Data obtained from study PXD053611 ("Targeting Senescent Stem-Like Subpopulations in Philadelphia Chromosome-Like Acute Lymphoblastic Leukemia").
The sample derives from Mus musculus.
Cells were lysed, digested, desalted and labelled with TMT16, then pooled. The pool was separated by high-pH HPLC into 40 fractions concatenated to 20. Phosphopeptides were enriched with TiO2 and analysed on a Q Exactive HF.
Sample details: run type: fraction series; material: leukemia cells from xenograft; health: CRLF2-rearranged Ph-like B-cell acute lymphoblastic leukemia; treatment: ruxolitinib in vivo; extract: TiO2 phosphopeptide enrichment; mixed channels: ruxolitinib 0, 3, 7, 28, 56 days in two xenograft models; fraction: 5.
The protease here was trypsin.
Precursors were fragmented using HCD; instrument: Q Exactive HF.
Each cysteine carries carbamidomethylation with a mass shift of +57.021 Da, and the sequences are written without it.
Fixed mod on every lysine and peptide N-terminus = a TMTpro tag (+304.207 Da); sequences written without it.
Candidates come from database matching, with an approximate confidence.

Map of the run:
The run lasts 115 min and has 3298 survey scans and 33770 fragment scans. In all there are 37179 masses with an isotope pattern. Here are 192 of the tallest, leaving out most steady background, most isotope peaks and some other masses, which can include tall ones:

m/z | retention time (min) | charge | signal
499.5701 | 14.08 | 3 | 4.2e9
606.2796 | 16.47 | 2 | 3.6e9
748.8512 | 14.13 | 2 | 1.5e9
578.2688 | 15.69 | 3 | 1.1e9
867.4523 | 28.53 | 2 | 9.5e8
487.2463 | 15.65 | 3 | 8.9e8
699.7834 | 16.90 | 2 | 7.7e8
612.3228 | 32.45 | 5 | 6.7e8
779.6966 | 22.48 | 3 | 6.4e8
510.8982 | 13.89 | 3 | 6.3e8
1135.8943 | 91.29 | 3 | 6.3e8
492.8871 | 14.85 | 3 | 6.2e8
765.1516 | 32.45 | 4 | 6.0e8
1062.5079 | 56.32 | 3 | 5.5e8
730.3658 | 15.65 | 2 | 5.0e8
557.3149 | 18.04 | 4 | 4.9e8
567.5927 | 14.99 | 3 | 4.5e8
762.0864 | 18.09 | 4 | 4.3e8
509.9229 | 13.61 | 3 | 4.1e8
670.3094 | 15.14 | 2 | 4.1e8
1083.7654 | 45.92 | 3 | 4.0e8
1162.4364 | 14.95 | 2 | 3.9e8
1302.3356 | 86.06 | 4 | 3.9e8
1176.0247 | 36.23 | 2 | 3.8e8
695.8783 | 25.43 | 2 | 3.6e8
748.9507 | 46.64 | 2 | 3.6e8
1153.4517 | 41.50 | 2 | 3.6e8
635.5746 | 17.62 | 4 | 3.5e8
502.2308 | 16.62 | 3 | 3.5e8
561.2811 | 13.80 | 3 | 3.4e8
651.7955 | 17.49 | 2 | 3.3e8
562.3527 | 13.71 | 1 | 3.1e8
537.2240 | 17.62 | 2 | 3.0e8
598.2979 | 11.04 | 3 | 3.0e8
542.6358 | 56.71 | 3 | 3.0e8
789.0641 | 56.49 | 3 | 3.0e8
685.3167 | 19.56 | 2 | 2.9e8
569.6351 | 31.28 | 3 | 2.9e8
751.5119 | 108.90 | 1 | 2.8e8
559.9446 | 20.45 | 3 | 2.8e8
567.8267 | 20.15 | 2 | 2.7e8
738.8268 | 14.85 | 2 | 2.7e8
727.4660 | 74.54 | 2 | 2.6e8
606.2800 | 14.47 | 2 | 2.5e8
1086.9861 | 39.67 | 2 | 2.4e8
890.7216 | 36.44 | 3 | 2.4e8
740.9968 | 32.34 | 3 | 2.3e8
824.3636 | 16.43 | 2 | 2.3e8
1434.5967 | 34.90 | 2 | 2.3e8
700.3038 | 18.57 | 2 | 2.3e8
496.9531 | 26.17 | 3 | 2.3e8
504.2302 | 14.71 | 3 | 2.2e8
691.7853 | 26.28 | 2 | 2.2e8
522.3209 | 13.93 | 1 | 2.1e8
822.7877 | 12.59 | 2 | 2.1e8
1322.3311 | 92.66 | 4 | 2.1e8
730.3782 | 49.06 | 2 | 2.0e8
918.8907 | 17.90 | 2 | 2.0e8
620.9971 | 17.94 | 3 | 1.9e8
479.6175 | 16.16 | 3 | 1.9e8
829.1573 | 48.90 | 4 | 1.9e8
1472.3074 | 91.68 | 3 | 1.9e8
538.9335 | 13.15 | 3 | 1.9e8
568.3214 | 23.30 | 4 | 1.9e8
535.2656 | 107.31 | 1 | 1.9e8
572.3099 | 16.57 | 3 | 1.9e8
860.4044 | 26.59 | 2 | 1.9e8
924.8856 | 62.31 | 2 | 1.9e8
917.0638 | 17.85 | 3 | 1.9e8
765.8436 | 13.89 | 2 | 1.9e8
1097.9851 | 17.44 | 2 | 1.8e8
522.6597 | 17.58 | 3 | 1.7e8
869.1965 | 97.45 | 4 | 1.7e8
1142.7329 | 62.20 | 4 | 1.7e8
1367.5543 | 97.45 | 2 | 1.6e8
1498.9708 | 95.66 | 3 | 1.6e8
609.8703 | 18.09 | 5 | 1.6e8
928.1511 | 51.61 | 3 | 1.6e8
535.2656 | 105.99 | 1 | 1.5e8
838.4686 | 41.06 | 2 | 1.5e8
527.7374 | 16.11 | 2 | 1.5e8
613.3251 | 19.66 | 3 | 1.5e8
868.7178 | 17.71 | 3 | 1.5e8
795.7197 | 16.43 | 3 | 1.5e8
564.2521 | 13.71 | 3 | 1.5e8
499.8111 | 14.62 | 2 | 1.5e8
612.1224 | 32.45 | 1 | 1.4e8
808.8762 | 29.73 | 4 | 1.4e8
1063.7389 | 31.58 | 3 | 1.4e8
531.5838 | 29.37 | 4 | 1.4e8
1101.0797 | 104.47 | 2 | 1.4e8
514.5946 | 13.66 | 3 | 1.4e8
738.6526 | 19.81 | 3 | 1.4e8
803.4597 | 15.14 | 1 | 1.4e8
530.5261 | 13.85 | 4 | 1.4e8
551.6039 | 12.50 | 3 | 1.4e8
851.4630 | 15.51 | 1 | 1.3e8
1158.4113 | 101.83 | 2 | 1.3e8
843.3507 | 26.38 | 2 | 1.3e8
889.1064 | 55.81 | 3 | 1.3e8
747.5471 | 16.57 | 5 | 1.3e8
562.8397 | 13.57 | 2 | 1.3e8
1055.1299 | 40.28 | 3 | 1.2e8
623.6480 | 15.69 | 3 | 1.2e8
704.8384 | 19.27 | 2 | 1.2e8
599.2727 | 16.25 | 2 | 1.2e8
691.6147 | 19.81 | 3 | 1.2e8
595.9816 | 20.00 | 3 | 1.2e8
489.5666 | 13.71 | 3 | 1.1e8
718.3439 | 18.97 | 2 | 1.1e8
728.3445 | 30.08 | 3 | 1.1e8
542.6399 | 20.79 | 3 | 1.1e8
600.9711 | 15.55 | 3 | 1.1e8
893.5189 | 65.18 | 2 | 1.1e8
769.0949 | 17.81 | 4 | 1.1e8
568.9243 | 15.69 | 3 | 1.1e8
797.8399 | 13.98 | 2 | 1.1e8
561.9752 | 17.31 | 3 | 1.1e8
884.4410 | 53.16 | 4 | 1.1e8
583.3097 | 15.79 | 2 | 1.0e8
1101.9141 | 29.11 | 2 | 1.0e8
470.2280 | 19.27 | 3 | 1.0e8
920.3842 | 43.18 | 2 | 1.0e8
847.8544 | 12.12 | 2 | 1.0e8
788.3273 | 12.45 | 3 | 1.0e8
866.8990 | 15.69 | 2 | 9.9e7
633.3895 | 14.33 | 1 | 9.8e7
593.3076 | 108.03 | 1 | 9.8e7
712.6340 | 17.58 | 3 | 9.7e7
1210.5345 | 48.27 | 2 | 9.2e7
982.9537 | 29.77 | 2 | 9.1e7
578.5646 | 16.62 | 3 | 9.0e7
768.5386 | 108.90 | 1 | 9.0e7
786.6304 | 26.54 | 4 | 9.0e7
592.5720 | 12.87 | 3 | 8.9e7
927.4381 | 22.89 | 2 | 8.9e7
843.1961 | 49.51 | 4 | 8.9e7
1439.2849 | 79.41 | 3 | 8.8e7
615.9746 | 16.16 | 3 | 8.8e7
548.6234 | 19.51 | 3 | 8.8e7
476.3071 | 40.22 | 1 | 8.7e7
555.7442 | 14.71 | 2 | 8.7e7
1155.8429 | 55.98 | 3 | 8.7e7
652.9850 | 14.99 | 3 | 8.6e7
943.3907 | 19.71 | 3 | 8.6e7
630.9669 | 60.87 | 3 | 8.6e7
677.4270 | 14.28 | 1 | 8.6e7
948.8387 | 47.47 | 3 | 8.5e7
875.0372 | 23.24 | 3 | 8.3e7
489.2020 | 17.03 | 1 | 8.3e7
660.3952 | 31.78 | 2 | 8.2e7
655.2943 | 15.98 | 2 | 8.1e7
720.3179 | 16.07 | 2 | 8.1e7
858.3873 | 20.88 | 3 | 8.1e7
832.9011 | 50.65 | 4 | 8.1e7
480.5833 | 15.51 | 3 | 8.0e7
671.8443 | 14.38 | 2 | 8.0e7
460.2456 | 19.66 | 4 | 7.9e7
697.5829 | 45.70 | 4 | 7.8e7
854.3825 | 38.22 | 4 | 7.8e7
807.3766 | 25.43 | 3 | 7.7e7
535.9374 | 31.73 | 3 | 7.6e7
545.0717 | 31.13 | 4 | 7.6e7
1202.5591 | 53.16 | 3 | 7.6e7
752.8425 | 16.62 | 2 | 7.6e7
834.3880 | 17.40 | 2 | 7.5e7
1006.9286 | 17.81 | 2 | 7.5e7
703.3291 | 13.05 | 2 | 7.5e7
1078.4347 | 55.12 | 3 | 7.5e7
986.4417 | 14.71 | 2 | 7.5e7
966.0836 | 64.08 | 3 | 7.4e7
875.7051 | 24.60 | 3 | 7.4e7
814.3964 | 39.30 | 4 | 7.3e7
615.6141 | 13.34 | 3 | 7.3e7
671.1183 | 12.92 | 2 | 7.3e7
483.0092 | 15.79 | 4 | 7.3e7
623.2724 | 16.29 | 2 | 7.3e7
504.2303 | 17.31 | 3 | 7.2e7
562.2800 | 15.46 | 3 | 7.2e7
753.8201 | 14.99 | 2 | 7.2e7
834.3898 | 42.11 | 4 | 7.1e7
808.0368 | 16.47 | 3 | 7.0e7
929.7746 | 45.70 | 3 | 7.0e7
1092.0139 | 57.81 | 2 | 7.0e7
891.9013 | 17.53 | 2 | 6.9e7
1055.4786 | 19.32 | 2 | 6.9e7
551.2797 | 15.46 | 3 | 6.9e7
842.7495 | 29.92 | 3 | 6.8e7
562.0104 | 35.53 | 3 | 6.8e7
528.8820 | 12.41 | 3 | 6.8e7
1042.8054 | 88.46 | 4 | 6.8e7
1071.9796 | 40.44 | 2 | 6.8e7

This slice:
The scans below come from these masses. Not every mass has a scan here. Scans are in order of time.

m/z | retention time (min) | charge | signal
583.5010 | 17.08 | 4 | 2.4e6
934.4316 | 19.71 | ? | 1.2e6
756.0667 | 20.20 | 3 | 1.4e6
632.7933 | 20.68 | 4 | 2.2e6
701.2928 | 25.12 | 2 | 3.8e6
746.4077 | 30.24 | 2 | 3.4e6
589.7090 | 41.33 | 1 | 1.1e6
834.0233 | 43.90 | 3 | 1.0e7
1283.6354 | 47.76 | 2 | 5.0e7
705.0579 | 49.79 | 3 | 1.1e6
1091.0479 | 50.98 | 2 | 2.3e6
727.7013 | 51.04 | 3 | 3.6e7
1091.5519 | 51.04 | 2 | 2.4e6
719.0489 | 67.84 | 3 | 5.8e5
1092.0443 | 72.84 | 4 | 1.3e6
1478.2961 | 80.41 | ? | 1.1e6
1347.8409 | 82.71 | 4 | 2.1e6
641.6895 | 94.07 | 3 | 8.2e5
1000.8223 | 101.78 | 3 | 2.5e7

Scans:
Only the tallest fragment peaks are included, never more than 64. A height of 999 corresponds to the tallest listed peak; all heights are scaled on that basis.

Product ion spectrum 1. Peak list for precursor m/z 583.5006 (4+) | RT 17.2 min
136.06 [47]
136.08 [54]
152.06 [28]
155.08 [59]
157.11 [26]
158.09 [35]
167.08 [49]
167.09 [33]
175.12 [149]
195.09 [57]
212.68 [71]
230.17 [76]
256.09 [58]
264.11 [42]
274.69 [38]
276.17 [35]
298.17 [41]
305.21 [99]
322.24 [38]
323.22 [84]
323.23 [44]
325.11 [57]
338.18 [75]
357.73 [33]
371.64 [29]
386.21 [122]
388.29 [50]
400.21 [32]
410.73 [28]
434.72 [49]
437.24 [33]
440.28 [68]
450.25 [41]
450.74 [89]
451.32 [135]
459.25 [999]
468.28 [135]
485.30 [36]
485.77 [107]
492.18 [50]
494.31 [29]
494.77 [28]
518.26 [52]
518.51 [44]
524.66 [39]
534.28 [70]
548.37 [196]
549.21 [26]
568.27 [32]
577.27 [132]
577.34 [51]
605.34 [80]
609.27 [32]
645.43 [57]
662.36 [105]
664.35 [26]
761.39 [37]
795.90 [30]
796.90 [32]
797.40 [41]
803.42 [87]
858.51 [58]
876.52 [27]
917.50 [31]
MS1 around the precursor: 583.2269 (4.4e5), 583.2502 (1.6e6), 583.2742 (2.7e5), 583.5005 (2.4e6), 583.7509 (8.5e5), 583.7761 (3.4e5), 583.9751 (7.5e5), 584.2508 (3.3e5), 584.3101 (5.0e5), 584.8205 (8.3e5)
Candidate sequences: {"YHGHS(+79.97)M(+15.99)SDPGVS(+79.97)YRTR at M+1": "65%", "YHGHSM(+15.99)S(+79.97)DPGVS(+79.97)YRTR at M+1": "20%"}
The site of the modification is ambiguous.
Marked peaks, taking the likeliest candidate:
ion	m/z
y8-H3PO4++	459.25
y1+	175.12
b1+	468.28
b3+	662.36
tag ion	305.21
b2+	605.34
a1+	440.28
int PG	155.08
int HG	195.09
immonium Y	136.08
a2+	577.34
b5-H3PO4++	434.72
y4++	298.17
y1-NH3+	158.09
y2+	276.17
int HG-CO	167.09
y10++	609.27
b4++	400.21
y8-H3PO4+	917.50
y7-H3PO4++	410.73
y1-H2O+	157.11
y5-H3PO4+	664.35

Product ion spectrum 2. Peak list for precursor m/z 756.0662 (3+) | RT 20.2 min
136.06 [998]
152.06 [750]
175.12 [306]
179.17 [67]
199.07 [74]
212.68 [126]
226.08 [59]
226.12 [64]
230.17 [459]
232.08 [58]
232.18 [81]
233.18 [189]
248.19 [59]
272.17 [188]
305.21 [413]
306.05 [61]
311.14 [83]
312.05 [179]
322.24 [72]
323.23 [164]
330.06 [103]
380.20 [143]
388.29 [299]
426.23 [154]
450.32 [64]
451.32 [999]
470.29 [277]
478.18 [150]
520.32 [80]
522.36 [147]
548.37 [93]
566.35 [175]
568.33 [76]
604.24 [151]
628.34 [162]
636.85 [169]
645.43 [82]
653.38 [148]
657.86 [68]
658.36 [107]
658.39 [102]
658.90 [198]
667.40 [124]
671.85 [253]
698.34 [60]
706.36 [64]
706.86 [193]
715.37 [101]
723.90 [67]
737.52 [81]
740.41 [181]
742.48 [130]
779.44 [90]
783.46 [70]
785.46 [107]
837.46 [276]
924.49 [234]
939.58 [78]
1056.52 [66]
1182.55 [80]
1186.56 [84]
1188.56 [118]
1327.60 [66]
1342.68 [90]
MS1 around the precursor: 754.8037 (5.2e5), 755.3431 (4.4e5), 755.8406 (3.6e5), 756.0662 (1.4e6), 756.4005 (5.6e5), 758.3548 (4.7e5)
Candidate sequences: {"KSDGACDSPSSDK": "99%"}
Marked peaks:
ion	m/z
y1+	451.32
tag ion	305.21
b3++	470.29
y5+	837.46
b7++	671.85
y6+	924.49
b8-NH3++	706.86
y4+	740.41
y2+	566.35
y3+	653.38
b8++	715.37
b1+	737.52
b3+	939.58
b8-H2O++	706.36

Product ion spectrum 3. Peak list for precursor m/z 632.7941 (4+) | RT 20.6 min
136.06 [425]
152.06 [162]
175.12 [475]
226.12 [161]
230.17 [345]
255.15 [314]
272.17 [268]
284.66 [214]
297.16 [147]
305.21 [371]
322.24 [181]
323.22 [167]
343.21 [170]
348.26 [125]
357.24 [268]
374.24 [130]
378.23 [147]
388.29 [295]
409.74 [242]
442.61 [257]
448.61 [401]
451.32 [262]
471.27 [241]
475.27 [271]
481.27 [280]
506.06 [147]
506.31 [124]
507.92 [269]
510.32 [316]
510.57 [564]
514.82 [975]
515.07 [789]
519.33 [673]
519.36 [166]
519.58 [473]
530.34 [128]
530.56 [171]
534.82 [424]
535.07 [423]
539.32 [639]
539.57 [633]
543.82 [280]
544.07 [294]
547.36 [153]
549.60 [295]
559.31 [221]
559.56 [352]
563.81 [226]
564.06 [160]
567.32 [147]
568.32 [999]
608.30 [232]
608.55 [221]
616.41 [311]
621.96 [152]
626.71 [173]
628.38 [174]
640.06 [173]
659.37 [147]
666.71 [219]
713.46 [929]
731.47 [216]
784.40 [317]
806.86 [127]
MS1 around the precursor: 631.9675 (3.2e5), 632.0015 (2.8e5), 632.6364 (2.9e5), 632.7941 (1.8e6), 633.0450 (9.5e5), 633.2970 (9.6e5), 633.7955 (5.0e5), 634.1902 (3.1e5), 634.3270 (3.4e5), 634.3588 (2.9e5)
Candidate sequences: {"RLEDS(+79.97)EREETDSEPQAPR": "60%", "RLEDSEREET(+79.97)DSEPQAPR": "30%"}
The site of the modification is ambiguous.
Marked peaks, taking the likeliest candidate:
ion	m/z
y5+	568.32
y1+	175.12
tag ion	305.21
y7+	784.40
y2-NH3+	255.15
y2+	272.17
b4++	409.74
y4+	471.27
precursor-H3PO4++++	608.30
precursor-H3PO4++++ iso1	608.55
y5++	284.66
y3+	343.21
b10-NH3++	806.86

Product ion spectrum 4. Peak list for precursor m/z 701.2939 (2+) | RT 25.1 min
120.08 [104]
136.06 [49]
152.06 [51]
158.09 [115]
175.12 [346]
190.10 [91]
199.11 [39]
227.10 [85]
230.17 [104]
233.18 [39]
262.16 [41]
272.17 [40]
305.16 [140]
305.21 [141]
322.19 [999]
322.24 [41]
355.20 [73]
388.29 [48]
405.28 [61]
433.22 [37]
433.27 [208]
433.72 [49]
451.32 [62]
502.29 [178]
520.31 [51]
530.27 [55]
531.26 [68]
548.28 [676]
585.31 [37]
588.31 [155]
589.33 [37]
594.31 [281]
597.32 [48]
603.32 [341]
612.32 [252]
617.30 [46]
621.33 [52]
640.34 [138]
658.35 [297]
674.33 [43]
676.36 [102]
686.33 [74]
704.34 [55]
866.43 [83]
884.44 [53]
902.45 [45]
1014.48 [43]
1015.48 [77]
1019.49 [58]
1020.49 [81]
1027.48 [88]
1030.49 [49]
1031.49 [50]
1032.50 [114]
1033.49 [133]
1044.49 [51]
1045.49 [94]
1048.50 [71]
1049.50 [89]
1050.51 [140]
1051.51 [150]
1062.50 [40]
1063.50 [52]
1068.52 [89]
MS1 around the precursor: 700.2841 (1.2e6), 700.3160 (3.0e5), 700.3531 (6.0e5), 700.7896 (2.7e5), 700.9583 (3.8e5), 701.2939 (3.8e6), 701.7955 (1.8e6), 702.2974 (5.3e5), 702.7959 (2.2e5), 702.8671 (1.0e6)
Candidate sequences: {"QS(+79.97)SS(+79.97)PEFR": "80%", "QSS(+79.97)S(+79.97)PEFR": "20%"}
The site of the modification is ambiguous.
Marked peaks, taking the likeliest candidate:
ion	m/z
y2+	322.19
y4+	548.28
y1+	175.12
b1+	433.27
b2-H3PO4+	502.29
tag ion	305.21
y2-NH3+	305.16
y1-NH3+	158.09
immonium F	120.08
int PE	227.10
y4-NH3+	531.26
a1+	405.28
y6-H3PO4+	704.34
y4-H2O+	530.27
y5-H3PO4+	617.30
int PE-CO	199.11
b3-H3PO4+	589.33
y3-H2O+	433.22

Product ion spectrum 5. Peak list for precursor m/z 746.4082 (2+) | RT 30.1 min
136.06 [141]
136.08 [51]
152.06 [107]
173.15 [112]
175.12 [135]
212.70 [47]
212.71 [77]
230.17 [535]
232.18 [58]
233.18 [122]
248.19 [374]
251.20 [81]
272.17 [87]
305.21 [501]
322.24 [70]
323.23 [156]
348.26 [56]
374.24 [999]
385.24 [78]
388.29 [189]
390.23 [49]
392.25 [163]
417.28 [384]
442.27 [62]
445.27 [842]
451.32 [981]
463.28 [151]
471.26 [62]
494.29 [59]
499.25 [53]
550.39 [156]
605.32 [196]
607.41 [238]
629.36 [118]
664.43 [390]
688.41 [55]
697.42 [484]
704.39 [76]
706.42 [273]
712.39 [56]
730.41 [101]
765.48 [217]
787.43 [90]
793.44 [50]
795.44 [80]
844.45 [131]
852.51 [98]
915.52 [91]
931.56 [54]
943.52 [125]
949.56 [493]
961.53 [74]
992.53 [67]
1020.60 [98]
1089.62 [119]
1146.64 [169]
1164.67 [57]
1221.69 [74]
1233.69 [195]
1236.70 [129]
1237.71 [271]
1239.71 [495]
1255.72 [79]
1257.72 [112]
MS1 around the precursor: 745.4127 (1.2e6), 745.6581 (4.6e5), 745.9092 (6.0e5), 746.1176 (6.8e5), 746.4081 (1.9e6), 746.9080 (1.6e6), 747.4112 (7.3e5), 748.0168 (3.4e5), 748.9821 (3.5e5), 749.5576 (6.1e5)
Candidate sequences: {"S(+79.97)APSTGGVK": "95%"}
Marked peaks:
ion	m/z
y5-H2O++	374.24
y1+	451.32
b2-H3PO4+	445.27
tag ion	305.21
y7+	949.56
precursor-H3PO4++	697.42
y4+	664.43
y3+	607.41
y5+	765.48
y2+	550.39
b7-H3PO4+	844.45
b8-H3PO4+	943.52
b4-H3PO4+	629.36
b5-H3PO4+	730.41
y8+	1020.60
y6+	852.51
b6-H3PO4+	787.43
y7-H2O+	931.56
int PSTGGV	499.25

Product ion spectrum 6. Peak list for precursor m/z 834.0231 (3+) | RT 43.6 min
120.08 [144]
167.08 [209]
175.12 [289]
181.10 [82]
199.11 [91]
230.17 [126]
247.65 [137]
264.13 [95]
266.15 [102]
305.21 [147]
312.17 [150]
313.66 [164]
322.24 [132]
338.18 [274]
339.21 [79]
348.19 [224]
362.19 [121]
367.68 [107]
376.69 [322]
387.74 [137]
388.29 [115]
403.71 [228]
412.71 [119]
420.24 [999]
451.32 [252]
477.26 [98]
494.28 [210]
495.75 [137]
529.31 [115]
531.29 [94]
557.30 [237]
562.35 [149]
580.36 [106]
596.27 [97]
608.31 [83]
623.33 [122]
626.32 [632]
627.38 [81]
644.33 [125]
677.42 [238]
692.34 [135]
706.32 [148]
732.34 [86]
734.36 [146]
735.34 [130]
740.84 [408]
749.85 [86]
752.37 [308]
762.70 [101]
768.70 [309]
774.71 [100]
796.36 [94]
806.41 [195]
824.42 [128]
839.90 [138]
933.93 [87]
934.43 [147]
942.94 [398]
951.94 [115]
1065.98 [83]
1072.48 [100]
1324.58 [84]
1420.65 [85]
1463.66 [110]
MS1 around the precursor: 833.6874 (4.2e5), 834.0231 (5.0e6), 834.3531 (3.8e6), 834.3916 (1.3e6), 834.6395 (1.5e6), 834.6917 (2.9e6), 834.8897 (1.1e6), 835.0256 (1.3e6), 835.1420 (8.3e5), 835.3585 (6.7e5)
Candidate sequences: {"DHS(+79.97)PTPS(+79.97)VFNSDEERYR": "45%", "DHS(+79.97)PTPSVFNS(+79.97)DEERYR": "35%", "DHSPT(+79.97)PS(+79.97)VFNSDEERYR": "10%", "DHSPT(+79.97)PSVFNS(+79.97)DEERYR": "5%"}
The site of the modification is ambiguous.
Marked peaks, taking the likeliest candidate:
ion	m/z
b1+	420.24
b3-H3PO4+	626.32
y12-H3PO4++	740.84
y5++	376.69
y5+	752.37
y1+	175.12
y2+	338.18
b2+	557.30
y3+	494.28
b3-H3PO4++	313.66
y4++	312.17
tag ion	305.21
y5-H2O+	734.36
immonium F	120.08
y14-H3PO4++	839.90
y3++	247.65
y5-NH3+	735.34
b5-H3PO4+	824.42
y4+	623.33
b4-H3PO4++	362.19
b5-H3PO4++	412.71
a2+	529.31
y5-H2O++	367.68
y3-NH3+	477.26
int PT	199.11
int PT-H2O	181.10

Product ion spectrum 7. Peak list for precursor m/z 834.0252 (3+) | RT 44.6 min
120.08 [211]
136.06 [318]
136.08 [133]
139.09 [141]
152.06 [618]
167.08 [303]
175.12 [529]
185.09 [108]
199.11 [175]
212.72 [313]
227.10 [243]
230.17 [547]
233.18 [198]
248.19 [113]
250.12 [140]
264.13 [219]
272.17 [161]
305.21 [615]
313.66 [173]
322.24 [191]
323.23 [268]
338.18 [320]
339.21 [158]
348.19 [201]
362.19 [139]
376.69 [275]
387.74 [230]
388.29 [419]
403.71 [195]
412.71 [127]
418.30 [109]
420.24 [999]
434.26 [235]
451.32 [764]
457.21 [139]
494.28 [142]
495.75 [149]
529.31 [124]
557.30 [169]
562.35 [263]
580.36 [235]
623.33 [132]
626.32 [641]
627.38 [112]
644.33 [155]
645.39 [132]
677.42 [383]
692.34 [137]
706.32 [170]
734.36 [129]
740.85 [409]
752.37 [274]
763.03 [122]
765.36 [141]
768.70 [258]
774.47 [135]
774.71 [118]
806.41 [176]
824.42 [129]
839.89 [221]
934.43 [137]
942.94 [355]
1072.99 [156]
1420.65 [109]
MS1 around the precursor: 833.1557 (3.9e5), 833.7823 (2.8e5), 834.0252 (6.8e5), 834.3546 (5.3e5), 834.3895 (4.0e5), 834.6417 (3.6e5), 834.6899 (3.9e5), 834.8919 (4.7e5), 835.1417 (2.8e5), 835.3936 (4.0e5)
Candidate sequences: {"DHS(+79.97)PTPSVFNS(+79.97)DEERYR": "50%", "DHS(+79.97)PTPS(+79.97)VFNSDEERYR": "35%", "DHSPT(+79.97)PS(+79.97)VFNSDEERYR": "5%", "DHSPT(+79.97)PSVFNS(+79.97)DEERYR": "5%"}
The site of the modification is ambiguous.
Marked peaks, taking the likeliest candidate:
ion	m/z
b1+	420.24
b3-H3PO4+	626.32
tag ion	305.21
y1+	175.12
y12-H3PO4++	740.85
y2+	338.18
y5++	376.69
y5+	752.37
y14-H3PO4++	839.89
immonium F	120.08
b3-H3PO4++	313.66
b2+	557.30
y3+	494.28
b4-H3PO4++	362.19
immonium Y	136.08
y4+	623.33
b5-H3PO4+	824.42
y5-H2O+	734.36
b5-H3PO4++	412.71
a2+	529.31

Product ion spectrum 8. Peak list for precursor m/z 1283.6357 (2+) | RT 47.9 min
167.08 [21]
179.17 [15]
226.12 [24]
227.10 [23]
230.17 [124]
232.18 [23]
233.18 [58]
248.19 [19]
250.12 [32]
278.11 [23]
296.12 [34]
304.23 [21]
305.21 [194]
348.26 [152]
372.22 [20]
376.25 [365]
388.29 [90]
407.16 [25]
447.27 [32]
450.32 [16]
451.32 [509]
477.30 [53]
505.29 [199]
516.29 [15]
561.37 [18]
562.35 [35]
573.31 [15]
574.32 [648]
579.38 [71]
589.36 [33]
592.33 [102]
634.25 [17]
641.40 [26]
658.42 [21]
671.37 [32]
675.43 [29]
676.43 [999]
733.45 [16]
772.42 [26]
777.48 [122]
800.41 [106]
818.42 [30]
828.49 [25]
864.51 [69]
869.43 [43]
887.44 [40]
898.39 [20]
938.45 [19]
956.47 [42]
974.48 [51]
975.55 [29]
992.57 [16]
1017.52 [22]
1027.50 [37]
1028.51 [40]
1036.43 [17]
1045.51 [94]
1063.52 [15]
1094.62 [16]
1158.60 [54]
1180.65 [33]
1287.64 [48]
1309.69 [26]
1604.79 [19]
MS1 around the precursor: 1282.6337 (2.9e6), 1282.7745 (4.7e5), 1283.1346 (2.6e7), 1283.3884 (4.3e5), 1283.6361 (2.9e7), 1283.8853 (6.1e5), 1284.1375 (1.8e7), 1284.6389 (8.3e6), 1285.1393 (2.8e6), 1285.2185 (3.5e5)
Candidate sequences: unassigned

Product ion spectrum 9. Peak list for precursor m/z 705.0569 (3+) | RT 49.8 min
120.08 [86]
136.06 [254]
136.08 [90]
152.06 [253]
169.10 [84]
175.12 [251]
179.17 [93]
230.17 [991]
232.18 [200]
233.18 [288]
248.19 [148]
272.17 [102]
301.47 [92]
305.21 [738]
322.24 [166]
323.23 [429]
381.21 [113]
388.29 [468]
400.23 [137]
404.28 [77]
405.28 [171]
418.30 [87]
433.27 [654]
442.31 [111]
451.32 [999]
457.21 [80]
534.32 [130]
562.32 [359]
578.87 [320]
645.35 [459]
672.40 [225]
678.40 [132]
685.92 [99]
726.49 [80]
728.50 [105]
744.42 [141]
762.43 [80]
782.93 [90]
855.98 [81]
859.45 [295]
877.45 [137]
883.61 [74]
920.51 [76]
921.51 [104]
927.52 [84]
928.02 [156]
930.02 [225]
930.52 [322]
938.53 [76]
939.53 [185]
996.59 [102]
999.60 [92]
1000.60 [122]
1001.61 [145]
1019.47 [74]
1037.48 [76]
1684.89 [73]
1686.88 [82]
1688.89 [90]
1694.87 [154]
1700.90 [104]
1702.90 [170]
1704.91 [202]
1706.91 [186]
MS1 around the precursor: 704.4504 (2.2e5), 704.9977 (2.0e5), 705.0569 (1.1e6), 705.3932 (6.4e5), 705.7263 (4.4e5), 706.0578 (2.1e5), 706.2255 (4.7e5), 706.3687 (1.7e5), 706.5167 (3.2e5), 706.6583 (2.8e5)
Candidate sequences: {"QET(+79.97)VDCLKK": "99%"}
Marked peaks:
ion	m/z
y1+	451.32
tag ion	305.21
b1+	433.27
b3-H3PO4+	645.35
b2+	562.32
y4++	578.87
b5-H3PO4+	859.45
precursor-H3PO4+++	672.40
a1+	405.28
b4-H3PO4+	744.42
a2+	534.32
y2++	442.31
y6++	685.92
b8-H3PO4++	782.93
y2+	883.61

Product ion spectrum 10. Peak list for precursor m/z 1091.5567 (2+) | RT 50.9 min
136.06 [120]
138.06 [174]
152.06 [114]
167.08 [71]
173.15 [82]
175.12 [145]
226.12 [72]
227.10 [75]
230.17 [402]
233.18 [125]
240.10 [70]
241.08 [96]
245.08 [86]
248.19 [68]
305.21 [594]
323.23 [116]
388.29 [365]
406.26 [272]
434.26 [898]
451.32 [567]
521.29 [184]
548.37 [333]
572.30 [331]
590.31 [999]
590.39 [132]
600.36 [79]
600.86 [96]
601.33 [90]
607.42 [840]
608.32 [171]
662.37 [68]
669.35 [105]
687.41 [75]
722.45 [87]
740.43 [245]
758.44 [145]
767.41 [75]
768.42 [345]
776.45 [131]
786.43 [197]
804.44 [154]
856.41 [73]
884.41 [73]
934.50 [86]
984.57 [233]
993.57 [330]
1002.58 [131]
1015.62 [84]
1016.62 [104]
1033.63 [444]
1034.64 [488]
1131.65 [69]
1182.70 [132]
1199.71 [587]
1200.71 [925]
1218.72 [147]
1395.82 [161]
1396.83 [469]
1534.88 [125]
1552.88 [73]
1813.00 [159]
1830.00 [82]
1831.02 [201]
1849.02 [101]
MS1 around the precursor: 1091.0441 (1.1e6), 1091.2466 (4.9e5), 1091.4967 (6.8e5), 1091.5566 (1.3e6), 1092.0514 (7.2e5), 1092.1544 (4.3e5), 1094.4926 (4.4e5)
Candidate sequences: {"ESS(+79.97)PVPS(+79.97)PTLDRK at M+1": "85%"}
Marked peaks:
ion	m/z
b3-H3PO4+	590.31
y8-H3PO4+ iso1	1200.71
b1+	434.26
y2+	607.42
tag ion	305.21
y8-H3PO4+	1199.71
y1+	451.32
y6+ iso1	1034.64
y10-H3PO4+ iso1	1396.83
y6+	1033.63
a1+	406.26
b5-H3PO4+	786.43
b2+	521.29
y10-H3PO4+	1395.82
y2-NH3+	590.39
y6-H2O+ iso1	1016.62
y8-H3PO4++ iso1	600.86
y3+	722.45
y6-H2O+	1015.62
y8-H3PO4++	600.36
a5+	856.41
b5+	884.41

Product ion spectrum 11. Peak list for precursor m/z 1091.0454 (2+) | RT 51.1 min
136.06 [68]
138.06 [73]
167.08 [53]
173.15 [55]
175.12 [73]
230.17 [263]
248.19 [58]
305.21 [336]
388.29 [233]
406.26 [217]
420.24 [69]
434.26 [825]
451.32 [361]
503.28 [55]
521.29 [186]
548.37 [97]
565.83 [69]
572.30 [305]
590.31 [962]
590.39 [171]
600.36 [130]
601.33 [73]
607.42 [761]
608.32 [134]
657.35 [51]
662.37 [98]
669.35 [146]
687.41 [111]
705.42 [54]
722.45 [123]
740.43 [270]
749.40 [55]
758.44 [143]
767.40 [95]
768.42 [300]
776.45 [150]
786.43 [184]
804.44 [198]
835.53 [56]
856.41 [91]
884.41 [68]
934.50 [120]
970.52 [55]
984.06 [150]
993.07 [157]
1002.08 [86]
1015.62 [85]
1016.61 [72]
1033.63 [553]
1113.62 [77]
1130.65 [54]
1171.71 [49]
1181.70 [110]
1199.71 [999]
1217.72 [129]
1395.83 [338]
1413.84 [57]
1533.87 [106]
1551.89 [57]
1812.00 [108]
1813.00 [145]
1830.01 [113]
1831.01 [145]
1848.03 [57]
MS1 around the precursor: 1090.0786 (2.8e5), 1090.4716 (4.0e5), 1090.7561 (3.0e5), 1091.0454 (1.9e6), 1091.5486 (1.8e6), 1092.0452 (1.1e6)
Candidate sequences: {"ESS(+79.97)PVPS(+79.97)PTLDRK": "98%"}
Marked peaks:
ion	m/z
y8-H3PO4+	1199.71
b3-H3PO4+	590.31
b1+	434.26
y2+	607.42
y6+	1033.63
y1+	451.32
y10-H3PO4+	1395.83
tag ion	305.21
a1+	406.26
b2+	521.29
b5-H3PO4+	786.43
y2-NH3+	590.39
y8-H3PO4++	600.36
y3+	722.45
a5+	856.41
y6-H2O+	1015.62
y6-NH3+	1016.61
b5+	884.41
y4+	835.53
b2-H2O+	503.28
y3-NH3+	705.42

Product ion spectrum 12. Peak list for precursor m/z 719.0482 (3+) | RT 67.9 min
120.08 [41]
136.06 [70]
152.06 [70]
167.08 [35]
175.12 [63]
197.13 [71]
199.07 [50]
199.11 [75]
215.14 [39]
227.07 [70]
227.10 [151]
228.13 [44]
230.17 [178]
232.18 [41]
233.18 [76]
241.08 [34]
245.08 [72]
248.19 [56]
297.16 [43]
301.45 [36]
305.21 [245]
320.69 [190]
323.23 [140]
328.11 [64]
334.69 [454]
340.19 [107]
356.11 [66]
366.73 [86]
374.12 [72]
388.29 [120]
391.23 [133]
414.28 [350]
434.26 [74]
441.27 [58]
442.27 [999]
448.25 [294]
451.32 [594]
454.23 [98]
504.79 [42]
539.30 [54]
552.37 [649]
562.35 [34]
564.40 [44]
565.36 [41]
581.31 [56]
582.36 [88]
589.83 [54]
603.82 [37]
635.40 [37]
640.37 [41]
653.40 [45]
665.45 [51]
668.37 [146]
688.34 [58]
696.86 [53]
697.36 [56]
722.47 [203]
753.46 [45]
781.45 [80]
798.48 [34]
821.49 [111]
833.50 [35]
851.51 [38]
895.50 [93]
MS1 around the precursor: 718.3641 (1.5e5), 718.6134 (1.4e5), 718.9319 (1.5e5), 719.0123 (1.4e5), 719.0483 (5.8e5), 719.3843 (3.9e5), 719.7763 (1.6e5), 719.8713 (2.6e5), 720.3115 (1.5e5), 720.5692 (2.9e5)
Candidate sequences: {"HPELNIS(+79.97)EEGITK": "99%"}
Marked peaks:
ion	m/z
b1+	442.27
y2+	552.37
y1+	451.32
b3++	334.69
a1+	414.28
b5++	448.25
tag ion	305.21
y4+	722.47
int PE	227.10
b3+	668.37
b4++	391.23
int PEL	340.19
int PELN	454.23
b5+	895.50
b4+	781.45
int PE-CO	199.11
int IT-H2O	197.13
b10-H3PO4++ iso1	697.36
b7-H3PO4++	539.30
b10-H3PO4++	696.86
y3+	665.45
a4+	753.46
int LN	228.13
b6++	504.79
a3+	640.37
int IT	215.14
y5+	851.51
b8-H3PO4++	603.82
y5-H2O+	833.50

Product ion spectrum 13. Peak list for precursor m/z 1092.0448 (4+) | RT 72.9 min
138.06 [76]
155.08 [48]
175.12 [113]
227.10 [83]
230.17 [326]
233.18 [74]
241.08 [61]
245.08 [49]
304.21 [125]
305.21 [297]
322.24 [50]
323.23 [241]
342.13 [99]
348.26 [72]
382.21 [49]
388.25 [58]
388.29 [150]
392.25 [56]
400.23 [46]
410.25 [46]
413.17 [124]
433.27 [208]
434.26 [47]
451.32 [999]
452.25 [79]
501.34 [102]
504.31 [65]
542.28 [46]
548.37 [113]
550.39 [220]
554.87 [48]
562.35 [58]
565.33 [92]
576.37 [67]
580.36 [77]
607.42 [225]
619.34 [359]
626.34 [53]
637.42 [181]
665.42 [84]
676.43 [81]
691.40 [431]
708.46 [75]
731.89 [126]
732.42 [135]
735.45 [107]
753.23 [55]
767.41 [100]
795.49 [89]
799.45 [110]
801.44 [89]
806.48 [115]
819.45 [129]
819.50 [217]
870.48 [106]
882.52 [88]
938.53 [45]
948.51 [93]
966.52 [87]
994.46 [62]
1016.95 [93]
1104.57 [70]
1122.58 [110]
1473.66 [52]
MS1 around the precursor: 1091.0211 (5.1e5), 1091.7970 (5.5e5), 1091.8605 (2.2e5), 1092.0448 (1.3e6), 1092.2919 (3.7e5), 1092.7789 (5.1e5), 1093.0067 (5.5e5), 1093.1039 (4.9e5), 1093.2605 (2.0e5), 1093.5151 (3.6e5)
Candidate sequences: {"QADLSFSS(+79.97)PVEM(+15.99)KNEKS(+79.97)EEEQSSASVK at M+1": "70%", "QADLSFS(+79.97)SPVEM(+15.99)KNEKS(+79.97)EEEQSSASVK at M+1": "10%", "QADLSFS(+79.97)S(+79.97)PVEM(+15.99)KNEKSEEEQSSASVK at M+1": "5%"}
The site of the modification is ambiguous.
Marked peaks, taking the likeliest candidate:
ion	m/z
y1+	451.32
b3+	619.34
tag ion	305.21
y2+	550.39
b1+	433.27
y3+	637.42
b4+	732.42
b5+	819.45
b8-H3PO4+	1122.58
b6-H2O+	948.51
b5-H2O+	801.44
y5+	795.49
y6+	882.52
b6+	966.52
y4+	708.46
b2+	504.31
a6+	938.53

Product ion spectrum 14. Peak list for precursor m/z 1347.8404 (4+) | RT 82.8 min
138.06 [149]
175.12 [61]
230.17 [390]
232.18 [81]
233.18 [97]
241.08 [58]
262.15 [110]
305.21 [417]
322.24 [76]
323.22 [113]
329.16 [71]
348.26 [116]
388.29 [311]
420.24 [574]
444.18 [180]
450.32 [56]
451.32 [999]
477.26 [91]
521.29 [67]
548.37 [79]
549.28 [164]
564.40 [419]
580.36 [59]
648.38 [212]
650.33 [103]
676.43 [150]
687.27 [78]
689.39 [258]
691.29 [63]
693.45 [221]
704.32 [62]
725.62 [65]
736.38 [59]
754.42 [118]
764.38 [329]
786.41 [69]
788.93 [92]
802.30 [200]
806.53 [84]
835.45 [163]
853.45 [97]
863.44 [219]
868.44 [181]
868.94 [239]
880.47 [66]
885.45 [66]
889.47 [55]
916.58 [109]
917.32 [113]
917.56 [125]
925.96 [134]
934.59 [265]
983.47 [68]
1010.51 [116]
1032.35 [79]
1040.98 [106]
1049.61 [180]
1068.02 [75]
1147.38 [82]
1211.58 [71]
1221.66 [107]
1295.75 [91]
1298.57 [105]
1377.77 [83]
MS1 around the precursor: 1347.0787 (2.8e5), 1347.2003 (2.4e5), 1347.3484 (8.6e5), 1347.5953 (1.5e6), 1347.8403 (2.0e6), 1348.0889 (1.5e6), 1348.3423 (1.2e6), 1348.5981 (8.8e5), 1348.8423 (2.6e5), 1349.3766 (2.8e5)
Candidate sequences: {"DETNVKM(+15.99)ES(+79.97)EAGADDS(+79.97)AEEGDLLDDDDNEDRGDDQLELK at M+2": "99%"}
Marked peaks:
ion	m/z
y1+	451.32
b1+	420.24
y2+	564.40
tag ion	305.21
b4+	764.38
y5+	934.59
y9++	689.39
y12++ iso1	868.94
y3+	693.45
b5+	863.44
b6++	648.38
y12++	868.44
int DRGD	444.18
y6+	1049.61
b2+	549.28
a5+	835.45
y13++	925.96
y5-NH3+	917.56
y5-H2O+	916.58
y8+	1221.66
y15++	1040.98
b3+	650.33
b6+	1295.75
y4+	806.53
y9+	1377.77
y18++	1211.58
int DRG	329.16
b8++	786.41
y14++	983.47
a2+	521.29
b10-H3PO4++	885.45
a4+	736.38

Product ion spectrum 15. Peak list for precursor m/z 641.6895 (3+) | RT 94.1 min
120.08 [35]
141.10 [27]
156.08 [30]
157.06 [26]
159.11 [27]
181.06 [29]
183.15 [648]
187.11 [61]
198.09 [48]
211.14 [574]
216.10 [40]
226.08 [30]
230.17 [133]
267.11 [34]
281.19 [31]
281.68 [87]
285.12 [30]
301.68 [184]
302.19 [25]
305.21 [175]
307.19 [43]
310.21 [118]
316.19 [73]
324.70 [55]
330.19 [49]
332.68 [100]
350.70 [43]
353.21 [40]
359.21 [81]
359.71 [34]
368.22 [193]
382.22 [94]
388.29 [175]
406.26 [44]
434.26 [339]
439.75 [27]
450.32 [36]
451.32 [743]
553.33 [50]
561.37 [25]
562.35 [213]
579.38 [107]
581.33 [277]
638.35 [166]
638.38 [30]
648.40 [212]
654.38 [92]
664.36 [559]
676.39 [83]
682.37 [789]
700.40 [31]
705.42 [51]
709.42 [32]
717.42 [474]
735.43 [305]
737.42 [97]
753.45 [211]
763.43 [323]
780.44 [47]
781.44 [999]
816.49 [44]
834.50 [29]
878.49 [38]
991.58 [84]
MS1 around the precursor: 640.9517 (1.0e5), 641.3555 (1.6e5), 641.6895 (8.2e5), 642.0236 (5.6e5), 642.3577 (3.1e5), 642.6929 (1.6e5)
Candidate sequences: {"EFTVPIVSS(+79.97)QK": "95%"}
Marked peaks:
ion	m/z
b4+	781.44
b3+	682.37
y1+	451.32
int PI-CO	183.15
int PI	211.14
b3-H2O+	664.36
b1+	434.26
b4-H2O+	763.43
y4-H3PO4+	735.43
b2+	581.33
y2-NH3+	562.35
y3-H3PO4+	648.40
a4+	753.45
y4-H3PO4++	368.22
tag ion	305.21
int VPI	310.21
y2+	579.38
a3+	654.38
y2-NH3++	281.68
b6+	991.58
int VS	187.11
y3-H3PO4++	324.70
a2+	553.33
a1+	406.26
b5+	878.49
immonium F	120.08
y5-H3PO4+	834.50
int VS-CO	159.11
y2-H2O+	561.37

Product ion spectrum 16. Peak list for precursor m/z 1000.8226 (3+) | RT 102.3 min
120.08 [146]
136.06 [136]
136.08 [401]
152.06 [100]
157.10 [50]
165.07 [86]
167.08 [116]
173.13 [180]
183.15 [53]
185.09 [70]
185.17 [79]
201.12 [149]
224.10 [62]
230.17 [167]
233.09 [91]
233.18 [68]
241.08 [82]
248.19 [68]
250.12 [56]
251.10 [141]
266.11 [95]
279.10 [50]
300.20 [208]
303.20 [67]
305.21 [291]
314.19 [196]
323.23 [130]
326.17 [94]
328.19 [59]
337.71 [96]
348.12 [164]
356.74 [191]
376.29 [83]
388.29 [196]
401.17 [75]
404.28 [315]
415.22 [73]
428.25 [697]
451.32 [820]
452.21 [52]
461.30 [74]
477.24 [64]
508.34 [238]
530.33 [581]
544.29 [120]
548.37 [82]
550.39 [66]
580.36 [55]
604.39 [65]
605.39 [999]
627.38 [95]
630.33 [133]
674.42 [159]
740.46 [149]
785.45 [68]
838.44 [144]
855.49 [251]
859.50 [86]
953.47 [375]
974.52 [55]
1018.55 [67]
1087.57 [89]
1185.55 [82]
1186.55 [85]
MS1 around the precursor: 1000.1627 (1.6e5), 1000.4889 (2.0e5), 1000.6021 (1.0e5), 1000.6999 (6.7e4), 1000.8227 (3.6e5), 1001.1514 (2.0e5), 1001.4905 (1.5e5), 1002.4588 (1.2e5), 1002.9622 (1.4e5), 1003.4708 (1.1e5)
Candidate sequences: {"VGS(+79.97)PLDYSLVDLPSTNGQS(+79.97)PGK at M+1": "55%", "VGS(+79.97)PLDYS(+79.97)LVDLPSTN(+0.98)GQSPGK": "30%"}
Marked peaks, taking the likeliest candidate:
ion	m/z
y3+	605.39
y1+	451.32
b3-H3PO4+	530.33
immonium Y	136.08
b6+	953.47
b1+	404.28
tag ion	305.21
b6-H3PO4+	855.49
y2+	508.34
int SL-CO	173.13
y4-H3PO4+	674.42
int SL	201.12
b5-H3PO4+	740.46
b5+	838.44
int YS	251.10
int PS-H2O	167.08
y4-H3PO4++	337.71
b4-H3PO4+	627.38
int PLD	326.17
int YS-H2O	233.09
y6-H3PO4+	859.50
b8-H2O+ iso1	1186.55
a1+	376.29
b8-H2O+	1185.55
b2+	461.30
int SLVD	415.22
int PS	185.09
b7-H3PO4+	1018.55
y3++	303.20
int LVD	328.19
int DY	279.10
int PS-CO	157.10

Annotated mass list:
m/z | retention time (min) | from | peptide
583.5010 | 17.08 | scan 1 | YHGHS(+79.97)M(+15.99)SDPGVS(+79.97)YRTR at M+1 (site uncertain)
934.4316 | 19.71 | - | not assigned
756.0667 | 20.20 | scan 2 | KSDGACDSPSSDK
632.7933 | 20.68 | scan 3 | RLEDS(+79.97)EREETDSEPQAPR (site uncertain)
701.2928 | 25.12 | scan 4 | QS(+79.97)SS(+79.97)PEFR (site uncertain)
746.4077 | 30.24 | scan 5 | S(+79.97)APSTGGVK
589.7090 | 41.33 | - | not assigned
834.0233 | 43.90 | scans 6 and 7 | DHS(+79.97)PTPSVFNS(+79.97)DEERYR (site uncertain)
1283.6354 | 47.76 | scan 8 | not assigned
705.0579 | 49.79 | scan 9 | QET(+79.97)VDCLKK
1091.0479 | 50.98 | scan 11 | ESS(+79.97)PVPS(+79.97)PTLDRK
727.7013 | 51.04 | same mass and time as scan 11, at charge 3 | ESS(+79.97)PVPS(+79.97)PTLDRK
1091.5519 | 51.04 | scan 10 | ESS(+79.97)PVPS(+79.97)PTLDRK at M+1
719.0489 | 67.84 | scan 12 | HPELNIS(+79.97)EEGITK
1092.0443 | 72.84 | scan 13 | QADLSFSS(+79.97)PVEM(+15.99)KNEKS(+79.97)EEEQSSASVK at M+1 (site uncertain)
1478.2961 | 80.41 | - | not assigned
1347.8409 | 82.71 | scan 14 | DETNVKM(+15.99)ES(+79.97)EAGADDS(+79.97)AEEGDLLDDDDNEDRGDDQLELK at M+2
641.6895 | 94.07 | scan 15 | EFTVPIVSS(+79.97)QK
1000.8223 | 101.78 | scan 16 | VGS(+79.97)PLDYSLVDLPSTNGQS(+79.97)PGK at M+1 (modification uncertain)